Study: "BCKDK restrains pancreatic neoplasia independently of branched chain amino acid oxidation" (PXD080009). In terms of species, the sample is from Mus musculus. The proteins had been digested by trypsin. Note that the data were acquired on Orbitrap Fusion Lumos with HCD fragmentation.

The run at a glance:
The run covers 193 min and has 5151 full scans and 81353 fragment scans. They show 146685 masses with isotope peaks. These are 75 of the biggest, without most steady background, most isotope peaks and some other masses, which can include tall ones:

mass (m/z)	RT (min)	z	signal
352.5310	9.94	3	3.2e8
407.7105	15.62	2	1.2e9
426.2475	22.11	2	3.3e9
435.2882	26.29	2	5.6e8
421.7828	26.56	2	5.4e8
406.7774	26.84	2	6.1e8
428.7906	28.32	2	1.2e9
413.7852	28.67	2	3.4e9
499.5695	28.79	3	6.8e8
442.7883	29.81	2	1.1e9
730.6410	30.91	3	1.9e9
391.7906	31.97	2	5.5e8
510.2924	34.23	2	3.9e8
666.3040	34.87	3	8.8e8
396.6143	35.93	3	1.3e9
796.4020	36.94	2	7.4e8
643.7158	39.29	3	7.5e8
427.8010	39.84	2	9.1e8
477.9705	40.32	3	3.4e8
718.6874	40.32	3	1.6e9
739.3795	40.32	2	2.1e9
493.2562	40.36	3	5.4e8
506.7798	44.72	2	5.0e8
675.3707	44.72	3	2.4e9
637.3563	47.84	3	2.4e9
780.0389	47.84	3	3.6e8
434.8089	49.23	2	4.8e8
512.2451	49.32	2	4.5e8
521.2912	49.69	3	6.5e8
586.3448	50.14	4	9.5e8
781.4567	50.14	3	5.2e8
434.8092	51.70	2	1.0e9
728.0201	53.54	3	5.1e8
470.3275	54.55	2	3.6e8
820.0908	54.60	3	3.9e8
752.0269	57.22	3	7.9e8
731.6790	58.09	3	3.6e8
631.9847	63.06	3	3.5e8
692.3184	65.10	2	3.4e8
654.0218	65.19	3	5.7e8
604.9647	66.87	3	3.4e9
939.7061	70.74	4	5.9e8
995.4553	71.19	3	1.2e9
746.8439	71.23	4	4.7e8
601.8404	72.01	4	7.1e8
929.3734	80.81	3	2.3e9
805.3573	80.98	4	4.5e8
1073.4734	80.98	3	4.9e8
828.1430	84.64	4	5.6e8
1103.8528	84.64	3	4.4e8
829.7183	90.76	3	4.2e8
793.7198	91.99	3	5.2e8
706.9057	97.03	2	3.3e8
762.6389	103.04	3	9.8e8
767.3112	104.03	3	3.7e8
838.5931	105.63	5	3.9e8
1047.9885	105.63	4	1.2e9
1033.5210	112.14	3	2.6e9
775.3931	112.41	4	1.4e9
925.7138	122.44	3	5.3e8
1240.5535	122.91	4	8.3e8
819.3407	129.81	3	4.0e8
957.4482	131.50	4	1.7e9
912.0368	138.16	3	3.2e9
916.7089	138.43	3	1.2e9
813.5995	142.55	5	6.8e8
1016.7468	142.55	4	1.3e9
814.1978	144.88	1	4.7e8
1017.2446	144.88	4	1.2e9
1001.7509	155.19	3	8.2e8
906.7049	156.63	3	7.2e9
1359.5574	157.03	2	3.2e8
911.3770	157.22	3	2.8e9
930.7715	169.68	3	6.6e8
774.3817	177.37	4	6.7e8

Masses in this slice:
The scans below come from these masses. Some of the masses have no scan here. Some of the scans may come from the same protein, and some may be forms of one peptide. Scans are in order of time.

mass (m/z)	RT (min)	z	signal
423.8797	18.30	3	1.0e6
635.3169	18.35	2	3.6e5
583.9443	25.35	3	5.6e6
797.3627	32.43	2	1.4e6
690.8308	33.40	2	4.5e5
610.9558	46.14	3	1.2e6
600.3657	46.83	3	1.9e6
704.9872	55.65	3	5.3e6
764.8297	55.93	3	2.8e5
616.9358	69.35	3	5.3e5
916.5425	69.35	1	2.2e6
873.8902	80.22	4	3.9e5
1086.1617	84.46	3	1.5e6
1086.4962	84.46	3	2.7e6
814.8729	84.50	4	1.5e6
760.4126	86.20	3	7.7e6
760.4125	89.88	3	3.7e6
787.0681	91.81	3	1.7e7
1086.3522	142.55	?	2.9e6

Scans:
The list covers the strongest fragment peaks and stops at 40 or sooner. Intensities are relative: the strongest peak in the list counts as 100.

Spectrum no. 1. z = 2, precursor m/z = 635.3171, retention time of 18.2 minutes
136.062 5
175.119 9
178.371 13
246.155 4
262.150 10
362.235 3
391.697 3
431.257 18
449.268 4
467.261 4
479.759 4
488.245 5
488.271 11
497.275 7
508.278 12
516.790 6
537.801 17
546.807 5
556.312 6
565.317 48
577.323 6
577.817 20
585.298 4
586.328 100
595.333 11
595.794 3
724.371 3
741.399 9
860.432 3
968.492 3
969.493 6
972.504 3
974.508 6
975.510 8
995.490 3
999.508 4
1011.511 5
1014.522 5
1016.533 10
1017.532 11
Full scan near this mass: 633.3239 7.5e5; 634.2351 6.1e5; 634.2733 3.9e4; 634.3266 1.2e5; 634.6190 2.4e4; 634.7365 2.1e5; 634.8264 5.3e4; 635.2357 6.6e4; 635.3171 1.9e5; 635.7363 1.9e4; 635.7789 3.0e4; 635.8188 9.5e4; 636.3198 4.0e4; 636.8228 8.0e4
Candidates:
1) (+304.21)-GS(+79.97)PRPESR (high, 99%)
Fragment matches:
| m/z | ion |
|---|---|
| 175.119 | y1+ |
| 262.150 | y2+ |
| 362.235 | b1+ |
| 391.697 | b4++ |
| 431.257 | b2-H3PO4+ |
| 488.245 | y4+ |
| 586.328 | prec-H3PO4++ |
| 724.371 | y6-NH3+ |
| 741.399 | y6+ |

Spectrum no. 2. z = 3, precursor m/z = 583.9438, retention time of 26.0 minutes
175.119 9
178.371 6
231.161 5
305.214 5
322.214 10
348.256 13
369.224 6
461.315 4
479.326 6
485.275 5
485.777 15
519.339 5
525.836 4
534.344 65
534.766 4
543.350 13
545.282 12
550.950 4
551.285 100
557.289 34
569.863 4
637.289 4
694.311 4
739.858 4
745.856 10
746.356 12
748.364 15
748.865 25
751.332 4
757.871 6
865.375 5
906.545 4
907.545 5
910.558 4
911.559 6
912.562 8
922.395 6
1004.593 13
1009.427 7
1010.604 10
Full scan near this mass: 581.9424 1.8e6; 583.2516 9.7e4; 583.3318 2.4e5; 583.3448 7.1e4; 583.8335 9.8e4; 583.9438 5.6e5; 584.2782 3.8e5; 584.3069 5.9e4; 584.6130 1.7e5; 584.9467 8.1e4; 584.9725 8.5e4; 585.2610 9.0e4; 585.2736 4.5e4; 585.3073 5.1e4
Candidates:
1) (+304.21)-RLS(+79.97)SGGGGGGGSSSSR (high, 98%)
Fragment matches:
| m/z | ion |
|---|---|
| 175.119 | y1+ |
| 231.161 | b1++ |
| 305.214 | intact tag |
| 322.214 | b3-H3PO4++ |
| 461.315 | b1+ |
| 551.285 | prec-H3PO4+++ |
| 637.289 | y7+ |
| 694.311 | y8+ |
| 751.332 | y9+ |
| 865.375 | y11+ |
| 922.395 | y12+ |
| 1009.427 | y13+ |

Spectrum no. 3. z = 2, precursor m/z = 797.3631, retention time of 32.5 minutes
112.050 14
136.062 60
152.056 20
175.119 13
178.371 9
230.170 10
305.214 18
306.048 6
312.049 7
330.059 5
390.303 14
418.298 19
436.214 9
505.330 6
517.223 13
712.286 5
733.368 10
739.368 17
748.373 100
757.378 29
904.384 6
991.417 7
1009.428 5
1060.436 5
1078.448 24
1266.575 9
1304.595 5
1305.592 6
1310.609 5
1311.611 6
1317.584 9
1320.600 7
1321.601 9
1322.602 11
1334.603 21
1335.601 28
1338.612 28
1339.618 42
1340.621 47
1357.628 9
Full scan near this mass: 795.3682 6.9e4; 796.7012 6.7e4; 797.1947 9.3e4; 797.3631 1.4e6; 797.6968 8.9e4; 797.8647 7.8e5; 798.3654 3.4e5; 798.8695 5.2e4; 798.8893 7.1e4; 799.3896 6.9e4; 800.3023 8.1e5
Candidates:
1) (+304.21)-LSSGGGGGGGS(+79.97)SSSR (low, 50%)
2) (+304.21)-LSS(+79.97)GGGGGGGSSSSR (very low, 25%)
These differ only in where the modification sits.
Fragment matches under the best match:
| m/z | ion |
|---|---|
| 175.119 | y1+ |
| 305.214 | intact tag |
| 390.303 | a1+ |
| 418.298 | b1+ |
| 436.214 | y4+ |
| 505.330 | b2+ |
| 748.373 | prec-H3PO4++ |
| 904.384 | y12-H3PO4+ |
| 991.417 | y13-H3PO4+ |
| 1078.448 | y14-H3PO4+ |

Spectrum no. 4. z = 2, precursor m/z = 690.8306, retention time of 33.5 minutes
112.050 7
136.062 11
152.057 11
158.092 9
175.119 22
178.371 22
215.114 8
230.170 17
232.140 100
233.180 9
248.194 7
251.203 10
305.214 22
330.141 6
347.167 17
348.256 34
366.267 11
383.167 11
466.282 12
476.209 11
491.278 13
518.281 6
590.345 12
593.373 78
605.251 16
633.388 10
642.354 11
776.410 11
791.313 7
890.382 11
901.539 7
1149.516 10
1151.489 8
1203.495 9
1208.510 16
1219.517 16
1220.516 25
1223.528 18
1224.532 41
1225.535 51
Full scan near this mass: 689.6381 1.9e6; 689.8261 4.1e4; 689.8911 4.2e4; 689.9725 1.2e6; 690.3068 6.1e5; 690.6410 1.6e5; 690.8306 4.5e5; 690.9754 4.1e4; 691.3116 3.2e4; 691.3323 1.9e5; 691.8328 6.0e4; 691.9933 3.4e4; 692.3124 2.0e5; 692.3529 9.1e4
Candidates:
1) (+304.21)-GEVGEEEDGR (high, 99%)
Fragment matches:
| m/z | ion |
|---|---|
| 158.092 | y1-NH3+ |
| 175.119 | y1+ |
| 215.114 | y2-NH3+ |
| 232.140 | y2+ |
| 305.214 | intact tag |
| 330.141 | y3-NH3+ |
| 347.167 | y3+ |
| 476.209 | y4+ |
| 491.278 | b2+ |
| 590.345 | b3+ |
| 605.251 | y5+ |
| 776.410 | b5+ |
| 791.313 | y7+ |
| 890.382 | y8+ |
| 1149.516 | b8+ |

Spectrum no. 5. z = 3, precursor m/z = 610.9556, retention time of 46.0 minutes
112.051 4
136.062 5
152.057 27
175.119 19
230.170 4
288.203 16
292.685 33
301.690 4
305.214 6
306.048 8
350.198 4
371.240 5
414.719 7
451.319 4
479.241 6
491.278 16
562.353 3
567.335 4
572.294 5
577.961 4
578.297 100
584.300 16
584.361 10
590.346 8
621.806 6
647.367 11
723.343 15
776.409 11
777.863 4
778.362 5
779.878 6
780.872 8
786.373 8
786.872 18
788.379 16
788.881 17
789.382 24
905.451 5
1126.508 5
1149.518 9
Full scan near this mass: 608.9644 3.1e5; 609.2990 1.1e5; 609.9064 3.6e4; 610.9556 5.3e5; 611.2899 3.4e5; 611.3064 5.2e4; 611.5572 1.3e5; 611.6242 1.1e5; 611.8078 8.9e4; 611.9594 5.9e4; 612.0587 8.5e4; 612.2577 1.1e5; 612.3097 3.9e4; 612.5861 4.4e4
Compared with scan 4, the neutral mass is about 450.20 Da heavier. Shared peaks include scan 4's b2+, b3+, b5+, b8+ and y1+.
Candidates:
1) (+304.21)-GEVGEEEDGRT(+79.97)IR (high, 99%)
Fragment matches:
| m/z | ion |
|---|---|
| 175.119 | y1+ |
| 288.203 | y2+ |
| 292.685 | y5-H3PO4++ |
| 305.214 | intact tag |
| 350.198 | y6-H3PO4++ |
| 371.240 | y3-H3PO4+ |
| 414.719 | y7-H3PO4++ |
| 479.241 | y8-H3PO4++ |
| 491.278 | b2+ |
| 562.353 | a3+ |
| 578.297 | prec-H3PO4+++ |
| 584.361 | y5-H3PO4+ |
| 590.346 | b3+ |
| 621.806 | y11-H3PO4++ |
| 647.367 | b4+ |
| 723.343 | b11-H3PO4++ |
| 776.409 | b5+ |
| 779.878 | b12-H3PO4++ |
| 905.451 | b6+ |
| 1149.518 | b8+ |

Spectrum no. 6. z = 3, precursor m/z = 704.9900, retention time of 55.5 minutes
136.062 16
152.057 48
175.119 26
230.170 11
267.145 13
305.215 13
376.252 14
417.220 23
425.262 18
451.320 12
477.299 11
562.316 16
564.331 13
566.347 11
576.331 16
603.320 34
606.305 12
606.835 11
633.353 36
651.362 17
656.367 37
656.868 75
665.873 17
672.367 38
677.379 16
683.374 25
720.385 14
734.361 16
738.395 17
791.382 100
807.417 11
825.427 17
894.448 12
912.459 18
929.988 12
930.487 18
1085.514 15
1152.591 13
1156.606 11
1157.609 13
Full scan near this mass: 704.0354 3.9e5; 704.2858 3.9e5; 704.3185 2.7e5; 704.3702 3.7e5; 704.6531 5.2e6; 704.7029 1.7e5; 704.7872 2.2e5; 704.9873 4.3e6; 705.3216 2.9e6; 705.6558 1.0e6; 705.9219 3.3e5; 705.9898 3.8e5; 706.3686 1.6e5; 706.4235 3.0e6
Candidates:
1) (+304.21)-ATSSSSSSS(+79.97)GVGMSVGQGR (medium, 70%)
2) (+304.21)-ATSSSSSS(+79.97)SGVGMSVGQGR (very low, 25%)
These differ only in where the modification sits.
Fragment matches under the best match:
| m/z | ion |
|---|---|
| 175.119 | y1+ |
| 305.215 | intact tag |
| 376.252 | b1+ |
| 417.220 | y4+ |
| 477.299 | b2+ |
| 564.331 | b3+ |
| 603.320 | y6+ |
| 633.353 | b4-H2O+ |
| 651.362 | b4+ |
| 720.385 | b5-H2O+ |
| 734.361 | y7+ |
| 738.395 | b5+ |
| 791.382 | y8+ |
| 807.417 | b6-H2O+ |
| 825.427 | b6+ |
| 894.448 | b7-H2O+ |
| 912.459 | b7+ |

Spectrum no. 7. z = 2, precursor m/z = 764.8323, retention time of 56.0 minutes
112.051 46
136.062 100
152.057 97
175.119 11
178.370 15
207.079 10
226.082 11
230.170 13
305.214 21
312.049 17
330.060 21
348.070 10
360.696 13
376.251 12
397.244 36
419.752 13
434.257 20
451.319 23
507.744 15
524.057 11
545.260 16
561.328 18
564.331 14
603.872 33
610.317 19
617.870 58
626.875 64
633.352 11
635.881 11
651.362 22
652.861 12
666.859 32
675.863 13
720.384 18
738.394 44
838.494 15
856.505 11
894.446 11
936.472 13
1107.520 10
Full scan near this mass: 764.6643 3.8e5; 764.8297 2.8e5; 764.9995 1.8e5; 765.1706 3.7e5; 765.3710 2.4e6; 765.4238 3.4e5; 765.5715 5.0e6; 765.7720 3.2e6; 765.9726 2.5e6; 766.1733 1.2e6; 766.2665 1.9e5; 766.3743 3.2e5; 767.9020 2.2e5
Candidates:
1) (+304.21)-ATSSSSS(+79.97)SSGVGM (very low, 30%)
2) (+304.21)-ATSSSSSSS(+79.97)GVGM (very low, 20%)
3) (+304.21)-ATSSSS(+79.97)SSSGVGM (very low, 15%)
4) (+304.21)-ATSSSSSS(+79.97)SGVGM (very low, 10%)
These differ only in where the modification sits.
Fragment matches under the best match:
| m/z | ion |
|---|---|
| 207.079 | y2+ |
| 305.214 | intact tag |
| 376.251 | b1+ |
| 564.331 | b3+ |
| 633.352 | b4-H2O+ |
| 651.362 | b4+ |
| 720.384 | b5-H2O+ |
| 738.394 | b5+ |
| 894.446 | b7-H3PO4+ |

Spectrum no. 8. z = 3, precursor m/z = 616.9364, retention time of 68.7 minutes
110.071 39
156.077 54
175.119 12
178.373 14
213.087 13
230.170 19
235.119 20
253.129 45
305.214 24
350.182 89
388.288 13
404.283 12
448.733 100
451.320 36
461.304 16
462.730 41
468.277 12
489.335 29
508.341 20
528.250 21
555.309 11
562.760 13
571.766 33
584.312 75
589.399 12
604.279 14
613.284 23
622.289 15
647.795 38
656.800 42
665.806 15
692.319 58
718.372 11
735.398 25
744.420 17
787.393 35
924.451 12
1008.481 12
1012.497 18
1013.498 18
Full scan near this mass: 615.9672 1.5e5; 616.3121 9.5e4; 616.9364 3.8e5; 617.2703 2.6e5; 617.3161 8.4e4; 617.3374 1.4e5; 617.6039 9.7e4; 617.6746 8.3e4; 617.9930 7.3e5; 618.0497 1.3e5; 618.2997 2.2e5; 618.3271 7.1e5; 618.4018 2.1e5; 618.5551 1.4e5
Candidates:
1) (+304.21)-YSYS(+79.97)HMSTSAPPH (high, 99%)
Fragment matches:
| m/z | ion |
|---|---|
| 110.071 | imm. H |
| 156.077 | y1+ |
| 235.119 | y2-H2O+ |
| 253.129 | y2+ |
| 305.214 | intact tag |
| 350.182 | y3+ |
| 462.730 | b5-H3PO4++ |
| 468.277 | b1+ |
| 528.250 | b6-H3PO4++ |
| 555.309 | b2+ |
| 571.766 | b7-H3PO4++ |
| 622.289 | b8-H3PO4++ |
| 665.806 | b9-H3PO4++ |
| 718.372 | b3+ |
| 787.393 | b4-H3PO4+ |
| 924.451 | b5-H3PO4+ |

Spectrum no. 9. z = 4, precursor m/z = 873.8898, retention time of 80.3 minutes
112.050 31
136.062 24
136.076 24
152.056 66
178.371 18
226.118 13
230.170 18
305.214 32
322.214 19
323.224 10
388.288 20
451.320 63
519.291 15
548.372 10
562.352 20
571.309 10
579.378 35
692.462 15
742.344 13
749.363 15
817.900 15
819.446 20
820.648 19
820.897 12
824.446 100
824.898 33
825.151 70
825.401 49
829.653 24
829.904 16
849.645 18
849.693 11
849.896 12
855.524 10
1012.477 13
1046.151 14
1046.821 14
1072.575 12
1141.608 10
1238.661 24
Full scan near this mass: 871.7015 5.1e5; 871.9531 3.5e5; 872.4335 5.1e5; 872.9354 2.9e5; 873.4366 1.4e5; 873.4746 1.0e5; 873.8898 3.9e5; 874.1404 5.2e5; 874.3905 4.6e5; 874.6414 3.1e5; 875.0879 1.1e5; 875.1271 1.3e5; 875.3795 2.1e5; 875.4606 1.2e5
Candidates:
1) (+304.21)-RLS(+79.97)SGGGGGGGSSSSRYEDS(+79.97)DGC(+57.02)YLQK(+304.21) (very low, 15%)
2) (+304.21)-RLS(+79.97)SGGGGGGGSSSS(+79.97)RYEDSDGC(+57.02)YLQK(+304.21) (very low, 10%)
3) (+304.21)-RLS(+79.97)SGGGGGGGSSS(+79.97)SRYEDSDGC(+57.02)YLQK(+304.21) (very low, 10%)
4) (+304.21)-RLS(+79.97)SGGGGGGGS(+79.97)SSSRYEDSDGC(+57.02)YLQK(+304.21) (very low, 10%)
These differ only in where the modification sits.
Fragment matches under the best match:
| m/z | ion |
|---|---|
| 136.076 | imm. Y |
| 305.214 | intact tag |
| 322.214 | b3-H3PO4++ |
| 451.320 | y1+ |
| 562.352 | y2-NH3+ |
| 579.378 | y2+ |
| 692.462 | y3+ |
| 855.524 | y4+ |
| 1072.575 | y6+ |

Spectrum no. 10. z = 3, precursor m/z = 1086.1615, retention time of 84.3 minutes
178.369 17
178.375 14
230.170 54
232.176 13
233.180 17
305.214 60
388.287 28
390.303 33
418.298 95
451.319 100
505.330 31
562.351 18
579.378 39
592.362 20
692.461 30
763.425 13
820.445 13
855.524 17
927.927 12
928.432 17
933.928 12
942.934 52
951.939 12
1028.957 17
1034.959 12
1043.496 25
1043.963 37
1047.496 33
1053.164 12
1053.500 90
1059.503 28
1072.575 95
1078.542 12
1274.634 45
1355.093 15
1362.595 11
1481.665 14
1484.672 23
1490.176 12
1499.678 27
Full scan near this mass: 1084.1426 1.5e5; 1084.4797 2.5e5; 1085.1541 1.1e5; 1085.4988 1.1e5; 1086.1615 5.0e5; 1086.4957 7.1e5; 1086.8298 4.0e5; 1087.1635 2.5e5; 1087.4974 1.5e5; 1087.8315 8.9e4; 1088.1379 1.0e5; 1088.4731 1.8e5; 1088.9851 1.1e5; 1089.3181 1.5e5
Candidates:
1) (+304.21)-LSSGGGGGGGSSS(+79.97)SRYEDSDGC(+57.02)YLQK(+304.21) (very low, 30%)
2) (+304.21)-LSSGGGGGGGSS(+79.97)SSRYEDSDGC(+57.02)YLQK(+304.21) (very low, 30%)
3) (+304.21)-LSSGGGGGGGSSSS(+79.97)RYEDSDGC(+57.02)YLQK(+304.21) (very low, 30%)
These differ only in where the modification sits.
Fragment matches under the best match:
| m/z | ion |
|---|---|
| 305.214 | intact tag |
| 390.303 | a1+ |
| 418.298 | b1+ |
| 451.319 | y1+ |
| 505.330 | b2+ |
| 562.351 | y2-NH3+ |
| 579.378 | y2+ |
| 592.362 | b3+ |
| 692.461 | y3+ |
| 763.425 | b6+ |
| 820.445 | b7+ |
| 855.524 | y4+ |
| 942.934 | b18-H3PO4++ |
| 1043.963 | b20-H3PO4++ |
| 1053.500 | prec-H3PO4+++ |
| 1072.575 | y6+ |
| 1078.542 | b11+ |
| 1274.634 | y8+ |

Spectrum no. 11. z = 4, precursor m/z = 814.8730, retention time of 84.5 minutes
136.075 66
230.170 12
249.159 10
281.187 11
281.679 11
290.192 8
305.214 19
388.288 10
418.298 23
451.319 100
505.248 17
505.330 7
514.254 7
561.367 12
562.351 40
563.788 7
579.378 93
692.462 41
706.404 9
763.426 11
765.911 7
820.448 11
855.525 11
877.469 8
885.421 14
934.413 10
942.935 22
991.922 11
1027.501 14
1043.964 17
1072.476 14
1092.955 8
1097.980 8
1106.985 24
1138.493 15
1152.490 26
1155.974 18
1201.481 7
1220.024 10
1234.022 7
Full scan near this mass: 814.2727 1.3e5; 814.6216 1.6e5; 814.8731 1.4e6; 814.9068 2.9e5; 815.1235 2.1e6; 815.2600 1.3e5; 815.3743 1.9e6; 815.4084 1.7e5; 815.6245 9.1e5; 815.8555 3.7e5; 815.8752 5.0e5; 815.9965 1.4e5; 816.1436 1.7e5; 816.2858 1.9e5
Candidates:
1) (+304.21)-LSSGGGGGGGS(+79.97)SSSRYEDSDGC(+57.02)YLQK(+304.21) (very low, 25%)
2) (+304.21)-LSSGGGGGGGSS(+79.97)SSRYEDSDGC(+57.02)YLQK(+304.21) (very low, 25%)
3) (+304.21)-LSSGGGGGGGSSSS(+79.97)RYEDSDGC(+57.02)YLQK(+304.21) (very low, 25%)
4) (+304.21)-LSSGGGGGGGSSS(+79.97)SRYEDSDGC(+57.02)YLQK(+304.21) (very low, 25%)
These differ only in where the modification sits.
Fragment matches under the best match:
| m/z | ion |
|---|---|
| 136.075 | imm. Y |
| 281.679 | y2-NH3++ |
| 290.192 | y2++ |
| 305.214 | intact tag |
| 418.298 | b1+ |
| 451.319 | y1+ |
| 505.330 | b2+ |
| 561.367 | y2-H2O+ |
| 562.351 | y2-NH3+ |
| 579.378 | y2+ |
| 692.462 | y3+ |
| 706.404 | b5+ |
| 763.426 | b6+ |
| 820.448 | b7+ |
| 855.525 | y4+ |
| 877.469 | b8+ |
| 885.421 | b17-H3PO4++ |
| 934.413 | b17++ |
| 942.935 | b18-H3PO4++ |
| 991.922 | b18++ |
| 1043.964 | b20-H3PO4++ |
| 1072.476 | b21-H3PO4++ |
| 1092.955 | b20++ |
| 1152.490 | b22-H3PO4++ |
| 1201.481 | b22++ |
| 1234.022 | b23-H3PO4++ |

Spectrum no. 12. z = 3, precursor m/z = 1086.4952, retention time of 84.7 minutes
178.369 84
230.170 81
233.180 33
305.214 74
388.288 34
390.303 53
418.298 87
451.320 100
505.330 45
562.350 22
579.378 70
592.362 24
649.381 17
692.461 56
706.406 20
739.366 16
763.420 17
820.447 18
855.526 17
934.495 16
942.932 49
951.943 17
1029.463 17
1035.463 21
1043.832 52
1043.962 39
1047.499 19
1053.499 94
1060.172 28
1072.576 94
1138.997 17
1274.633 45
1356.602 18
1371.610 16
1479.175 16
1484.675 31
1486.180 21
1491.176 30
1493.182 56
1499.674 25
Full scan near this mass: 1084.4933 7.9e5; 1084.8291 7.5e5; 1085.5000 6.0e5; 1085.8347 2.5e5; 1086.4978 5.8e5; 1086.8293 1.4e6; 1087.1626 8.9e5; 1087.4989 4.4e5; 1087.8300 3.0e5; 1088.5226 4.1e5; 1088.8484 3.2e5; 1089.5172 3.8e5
Candidates:
1) (+304.21)-LSSGGGGGGGS(+79.97)SSSRYEDSDGC(+57.02)YLQK(+304.21) with an M+1 precursor (very low, 30%)
2) (+304.21)-LSSGGGGGGGSS(+79.97)SSRYEDSDGC(+57.02)YLQK(+304.21) with an M+1 precursor (very low, 25%)
3) (+304.21)-LSSGGGGGGGSSS(+79.97)SRYEDSDGC(+57.02)YLQK(+304.21) with an M+1 precursor (very low, 20%)
4) (+304.21)-LSSGGGGGGGSSSS(+79.97)RYEDSDGC(+57.02)YLQK(+304.21) with an M+1 precursor (very low, 20%)
These differ only in where the modification sits.
Fragment matches under the best match:
| m/z | ion |
|---|---|
| 305.214 | intact tag |
| 390.303 | a1+ |
| 418.298 | b1+ |
| 451.320 | y1+ |
| 505.330 | b2+ |
| 562.350 | y2-NH3+ |
| 579.378 | y2+ |
| 592.362 | b3+ |
| 649.381 | b4+ |
| 692.461 | y3+ |
| 706.406 | b5+ |
| 739.366 | b15-H3PO4++ |
| 763.420 | b6+ |
| 820.447 | b7+ |
| 855.526 | y4+ |
| 934.495 | b9+ |
| 942.932 | b18-H3PO4++ |
| 1043.962 | b20-H3PO4++ |
| 1053.499 | prec-H3PO4+++ |
| 1072.576 | y6+ |
| 1274.633 | y8+ |

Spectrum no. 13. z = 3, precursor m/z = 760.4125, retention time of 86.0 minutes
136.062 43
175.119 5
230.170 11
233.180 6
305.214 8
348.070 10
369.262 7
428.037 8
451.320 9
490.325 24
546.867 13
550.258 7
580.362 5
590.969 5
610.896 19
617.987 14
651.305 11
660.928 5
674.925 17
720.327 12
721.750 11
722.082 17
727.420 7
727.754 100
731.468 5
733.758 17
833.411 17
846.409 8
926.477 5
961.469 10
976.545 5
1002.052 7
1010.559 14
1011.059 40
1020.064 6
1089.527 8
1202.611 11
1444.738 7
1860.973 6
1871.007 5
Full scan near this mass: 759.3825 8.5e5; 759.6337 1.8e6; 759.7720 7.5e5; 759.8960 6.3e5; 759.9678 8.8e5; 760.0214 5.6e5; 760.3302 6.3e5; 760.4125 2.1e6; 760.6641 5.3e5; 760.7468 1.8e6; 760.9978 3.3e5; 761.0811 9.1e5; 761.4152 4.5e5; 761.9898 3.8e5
Candidates:
1) (+304.21)-K(+304.21)LELQQLS(+79.97)TSSSGGR (fairly high, 95%)
Fragment matches:
| m/z | ion |
|---|---|
| 175.119 | y1+ |
| 305.214 | intact tag |
| 369.262 | b1++ |
| 490.325 | b3++ |
| 546.867 | b4++ |
| 550.258 | y6+ |
| 610.896 | b5++ |
| 651.305 | y7+ |
| 674.925 | b6++ |
| 720.327 | y8-H3PO4+ |
| 727.754 | prec-H3PO4+++ |
| 731.468 | b7++ |
| 833.411 | y9-H3PO4+ |
| 961.469 | y10-H3PO4+ |
| 1089.527 | y11-H3PO4+ |
| 1202.611 | y12-H3PO4+ |
| 1444.738 | y14-H3PO4+ |

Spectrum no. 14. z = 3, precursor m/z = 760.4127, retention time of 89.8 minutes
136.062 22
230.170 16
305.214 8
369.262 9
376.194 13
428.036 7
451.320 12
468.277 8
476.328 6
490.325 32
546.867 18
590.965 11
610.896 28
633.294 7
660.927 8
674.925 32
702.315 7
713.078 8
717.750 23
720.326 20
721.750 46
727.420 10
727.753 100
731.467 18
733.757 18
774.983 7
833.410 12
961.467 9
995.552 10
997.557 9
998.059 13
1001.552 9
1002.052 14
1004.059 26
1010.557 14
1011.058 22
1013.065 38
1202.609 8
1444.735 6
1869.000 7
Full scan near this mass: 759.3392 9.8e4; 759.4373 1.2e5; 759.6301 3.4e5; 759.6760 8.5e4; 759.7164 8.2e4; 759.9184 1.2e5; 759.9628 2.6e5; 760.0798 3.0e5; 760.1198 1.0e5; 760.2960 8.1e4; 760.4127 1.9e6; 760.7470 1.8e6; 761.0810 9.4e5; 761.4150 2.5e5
Same precursor as scan 13, but 4 min later. A modification may sit on another residue here, which would move the fragments between the two sites. Shared peaks include that scan's b1++, b3++, b4++, b5++, b6++ and b7++.
Candidates:
1) (+304.21)-K(+304.21)LELQQLSTSS(+79.97)SGGR (medium, 65%)
2) (+304.21)-K(+304.21)LELQQLSTS(+79.97)SSGGR (very low, 25%)
3) (+304.21)-K(+304.21)LELQQLST(+79.97)SSSGGR (very low, 10%)
These differ only in where the modification sits.
Fragment matches under the best match:
| m/z | ion |
|---|---|
| 305.214 | intact tag |
| 369.262 | b1++ |
| 376.194 | y4+ |
| 490.325 | b3++ |
| 546.867 | b4++ |
| 610.896 | b5++ |
| 633.294 | y7-H3PO4+ |
| 674.925 | b6++ |
| 720.326 | y8-H3PO4+ |
| 727.753 | prec-H3PO4+++ |
| 731.467 | b7++ |
| 774.983 | b8++ |
| 833.410 | y9-H3PO4+ |
| 961.467 | y10-H3PO4+ |
| 1202.609 | y12-H3PO4+ |
| 1444.735 | y14-H3PO4+ |

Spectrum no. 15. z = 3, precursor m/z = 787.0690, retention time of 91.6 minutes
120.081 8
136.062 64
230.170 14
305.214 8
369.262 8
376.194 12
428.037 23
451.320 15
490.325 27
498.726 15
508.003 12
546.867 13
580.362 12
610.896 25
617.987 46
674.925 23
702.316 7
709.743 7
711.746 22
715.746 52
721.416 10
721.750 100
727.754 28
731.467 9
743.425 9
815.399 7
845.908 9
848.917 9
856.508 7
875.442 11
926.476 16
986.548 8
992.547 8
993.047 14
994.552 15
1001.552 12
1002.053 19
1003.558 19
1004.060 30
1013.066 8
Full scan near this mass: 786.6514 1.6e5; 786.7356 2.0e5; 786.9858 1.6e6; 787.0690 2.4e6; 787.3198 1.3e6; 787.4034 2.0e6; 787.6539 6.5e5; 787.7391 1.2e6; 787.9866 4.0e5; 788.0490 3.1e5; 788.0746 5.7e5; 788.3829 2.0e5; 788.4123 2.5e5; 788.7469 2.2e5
Candidates:
1) (+304.21)-K(+304.21)LELQQLS(+79.97)TSS(+79.97)SGGR (very low, 25%)
2) (+304.21)-K(+304.21)LELQQLSTS(+79.97)S(+79.97)SGGR (very low, 20%)
3) (+304.21)-K(+304.21)LELQQLST(+79.97)SS(+79.97)SGGR (very low, 15%)
4) (+304.21)-K(+304.21)LELQQLS(+79.97)TS(+79.97)SSGGR (very low, 15%)
These differ only in where the modification sits.
Fragment matches under the best match:
| m/z | ion |
|---|---|
| 305.214 | intact tag |
| 369.262 | b1++ |
| 376.194 | y4+ |
| 490.325 | b3++ |
| 546.867 | b4++ |
| 610.896 | b5++ |
| 674.925 | b6++ |
| 731.467 | b7++ |

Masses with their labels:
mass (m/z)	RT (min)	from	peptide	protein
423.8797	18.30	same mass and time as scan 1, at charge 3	(+304.21)-GS(+79.97)PRPESR	Tmem245
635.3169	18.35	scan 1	(+304.21)-GS(+79.97)PRPESR	Tmem245
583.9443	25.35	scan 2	(+304.21)-RLS(+79.97)SGGGGGGGSSSSR	Cckar
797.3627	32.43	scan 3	(+304.21)-LSSGGGGGGGS(+79.97)SSSR (uncertain)	Cckar, if the peptide is right
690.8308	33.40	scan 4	(+304.21)-GEVGEEEDGR	Cckar
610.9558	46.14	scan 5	(+304.21)-GEVGEEEDGRT(+79.97)IR	Cckar
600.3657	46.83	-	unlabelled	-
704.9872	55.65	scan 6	(+304.21)-ATSSSSSSS(+79.97)GVGMSVGQGR (site uncertain)	Lmnb2
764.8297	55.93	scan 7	(+304.21)-ATSSSSS(+79.97)SSGVGM (only a guess)	Lmnb2, if the peptide is right
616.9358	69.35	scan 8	(+304.21)-YSYS(+79.97)HMSTSAPPH	Cckar
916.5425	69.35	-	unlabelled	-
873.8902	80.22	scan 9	(+304.21)-RLS(+79.97)SGGGGGGGSSSSRYEDS(+79.97)DGC(+57.02)YLQK(+304.21) (only a guess)	Cckar, if the peptide is right
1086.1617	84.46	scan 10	(+304.21)-LSSGGGGGGGSSS(+79.97)SRYEDSDGC(+57.02)YLQK(+304.21) (site uncertain)	Cckar
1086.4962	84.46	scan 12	(+304.21)-LSSGGGGGGGS(+79.97)SSSRYEDSDGC(+57.02)YLQK(+304.21) with an M+1 precursor (site uncertain)	Cckar
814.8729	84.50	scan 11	(+304.21)-LSSGGGGGGGS(+79.97)SSSRYEDSDGC(+57.02)YLQK(+304.21) (site uncertain)	Cckar
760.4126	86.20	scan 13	(+304.21)-K(+304.21)LELQQLS(+79.97)TSSSGGR	Cckar
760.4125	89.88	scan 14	(+304.21)-K(+304.21)LELQQLSTSS(+79.97)SGGR (site uncertain)	Cckar
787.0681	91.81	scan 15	(+304.21)-K(+304.21)LELQQLS(+79.97)TSS(+79.97)SGGR (only a guess)	Cckar, if the peptide is right
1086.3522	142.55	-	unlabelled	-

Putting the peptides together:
- Scans 2, 4, 5, 8, 10, 11, 12, 13 and 14: 6 peptides of Cholecystokinin receptor type A (Cckar, O08786). These scans cover residues 254-280, 286-300, 406-418 and 424-436 of its 436 residues. Scans 3, 9 and 15 may belong here too.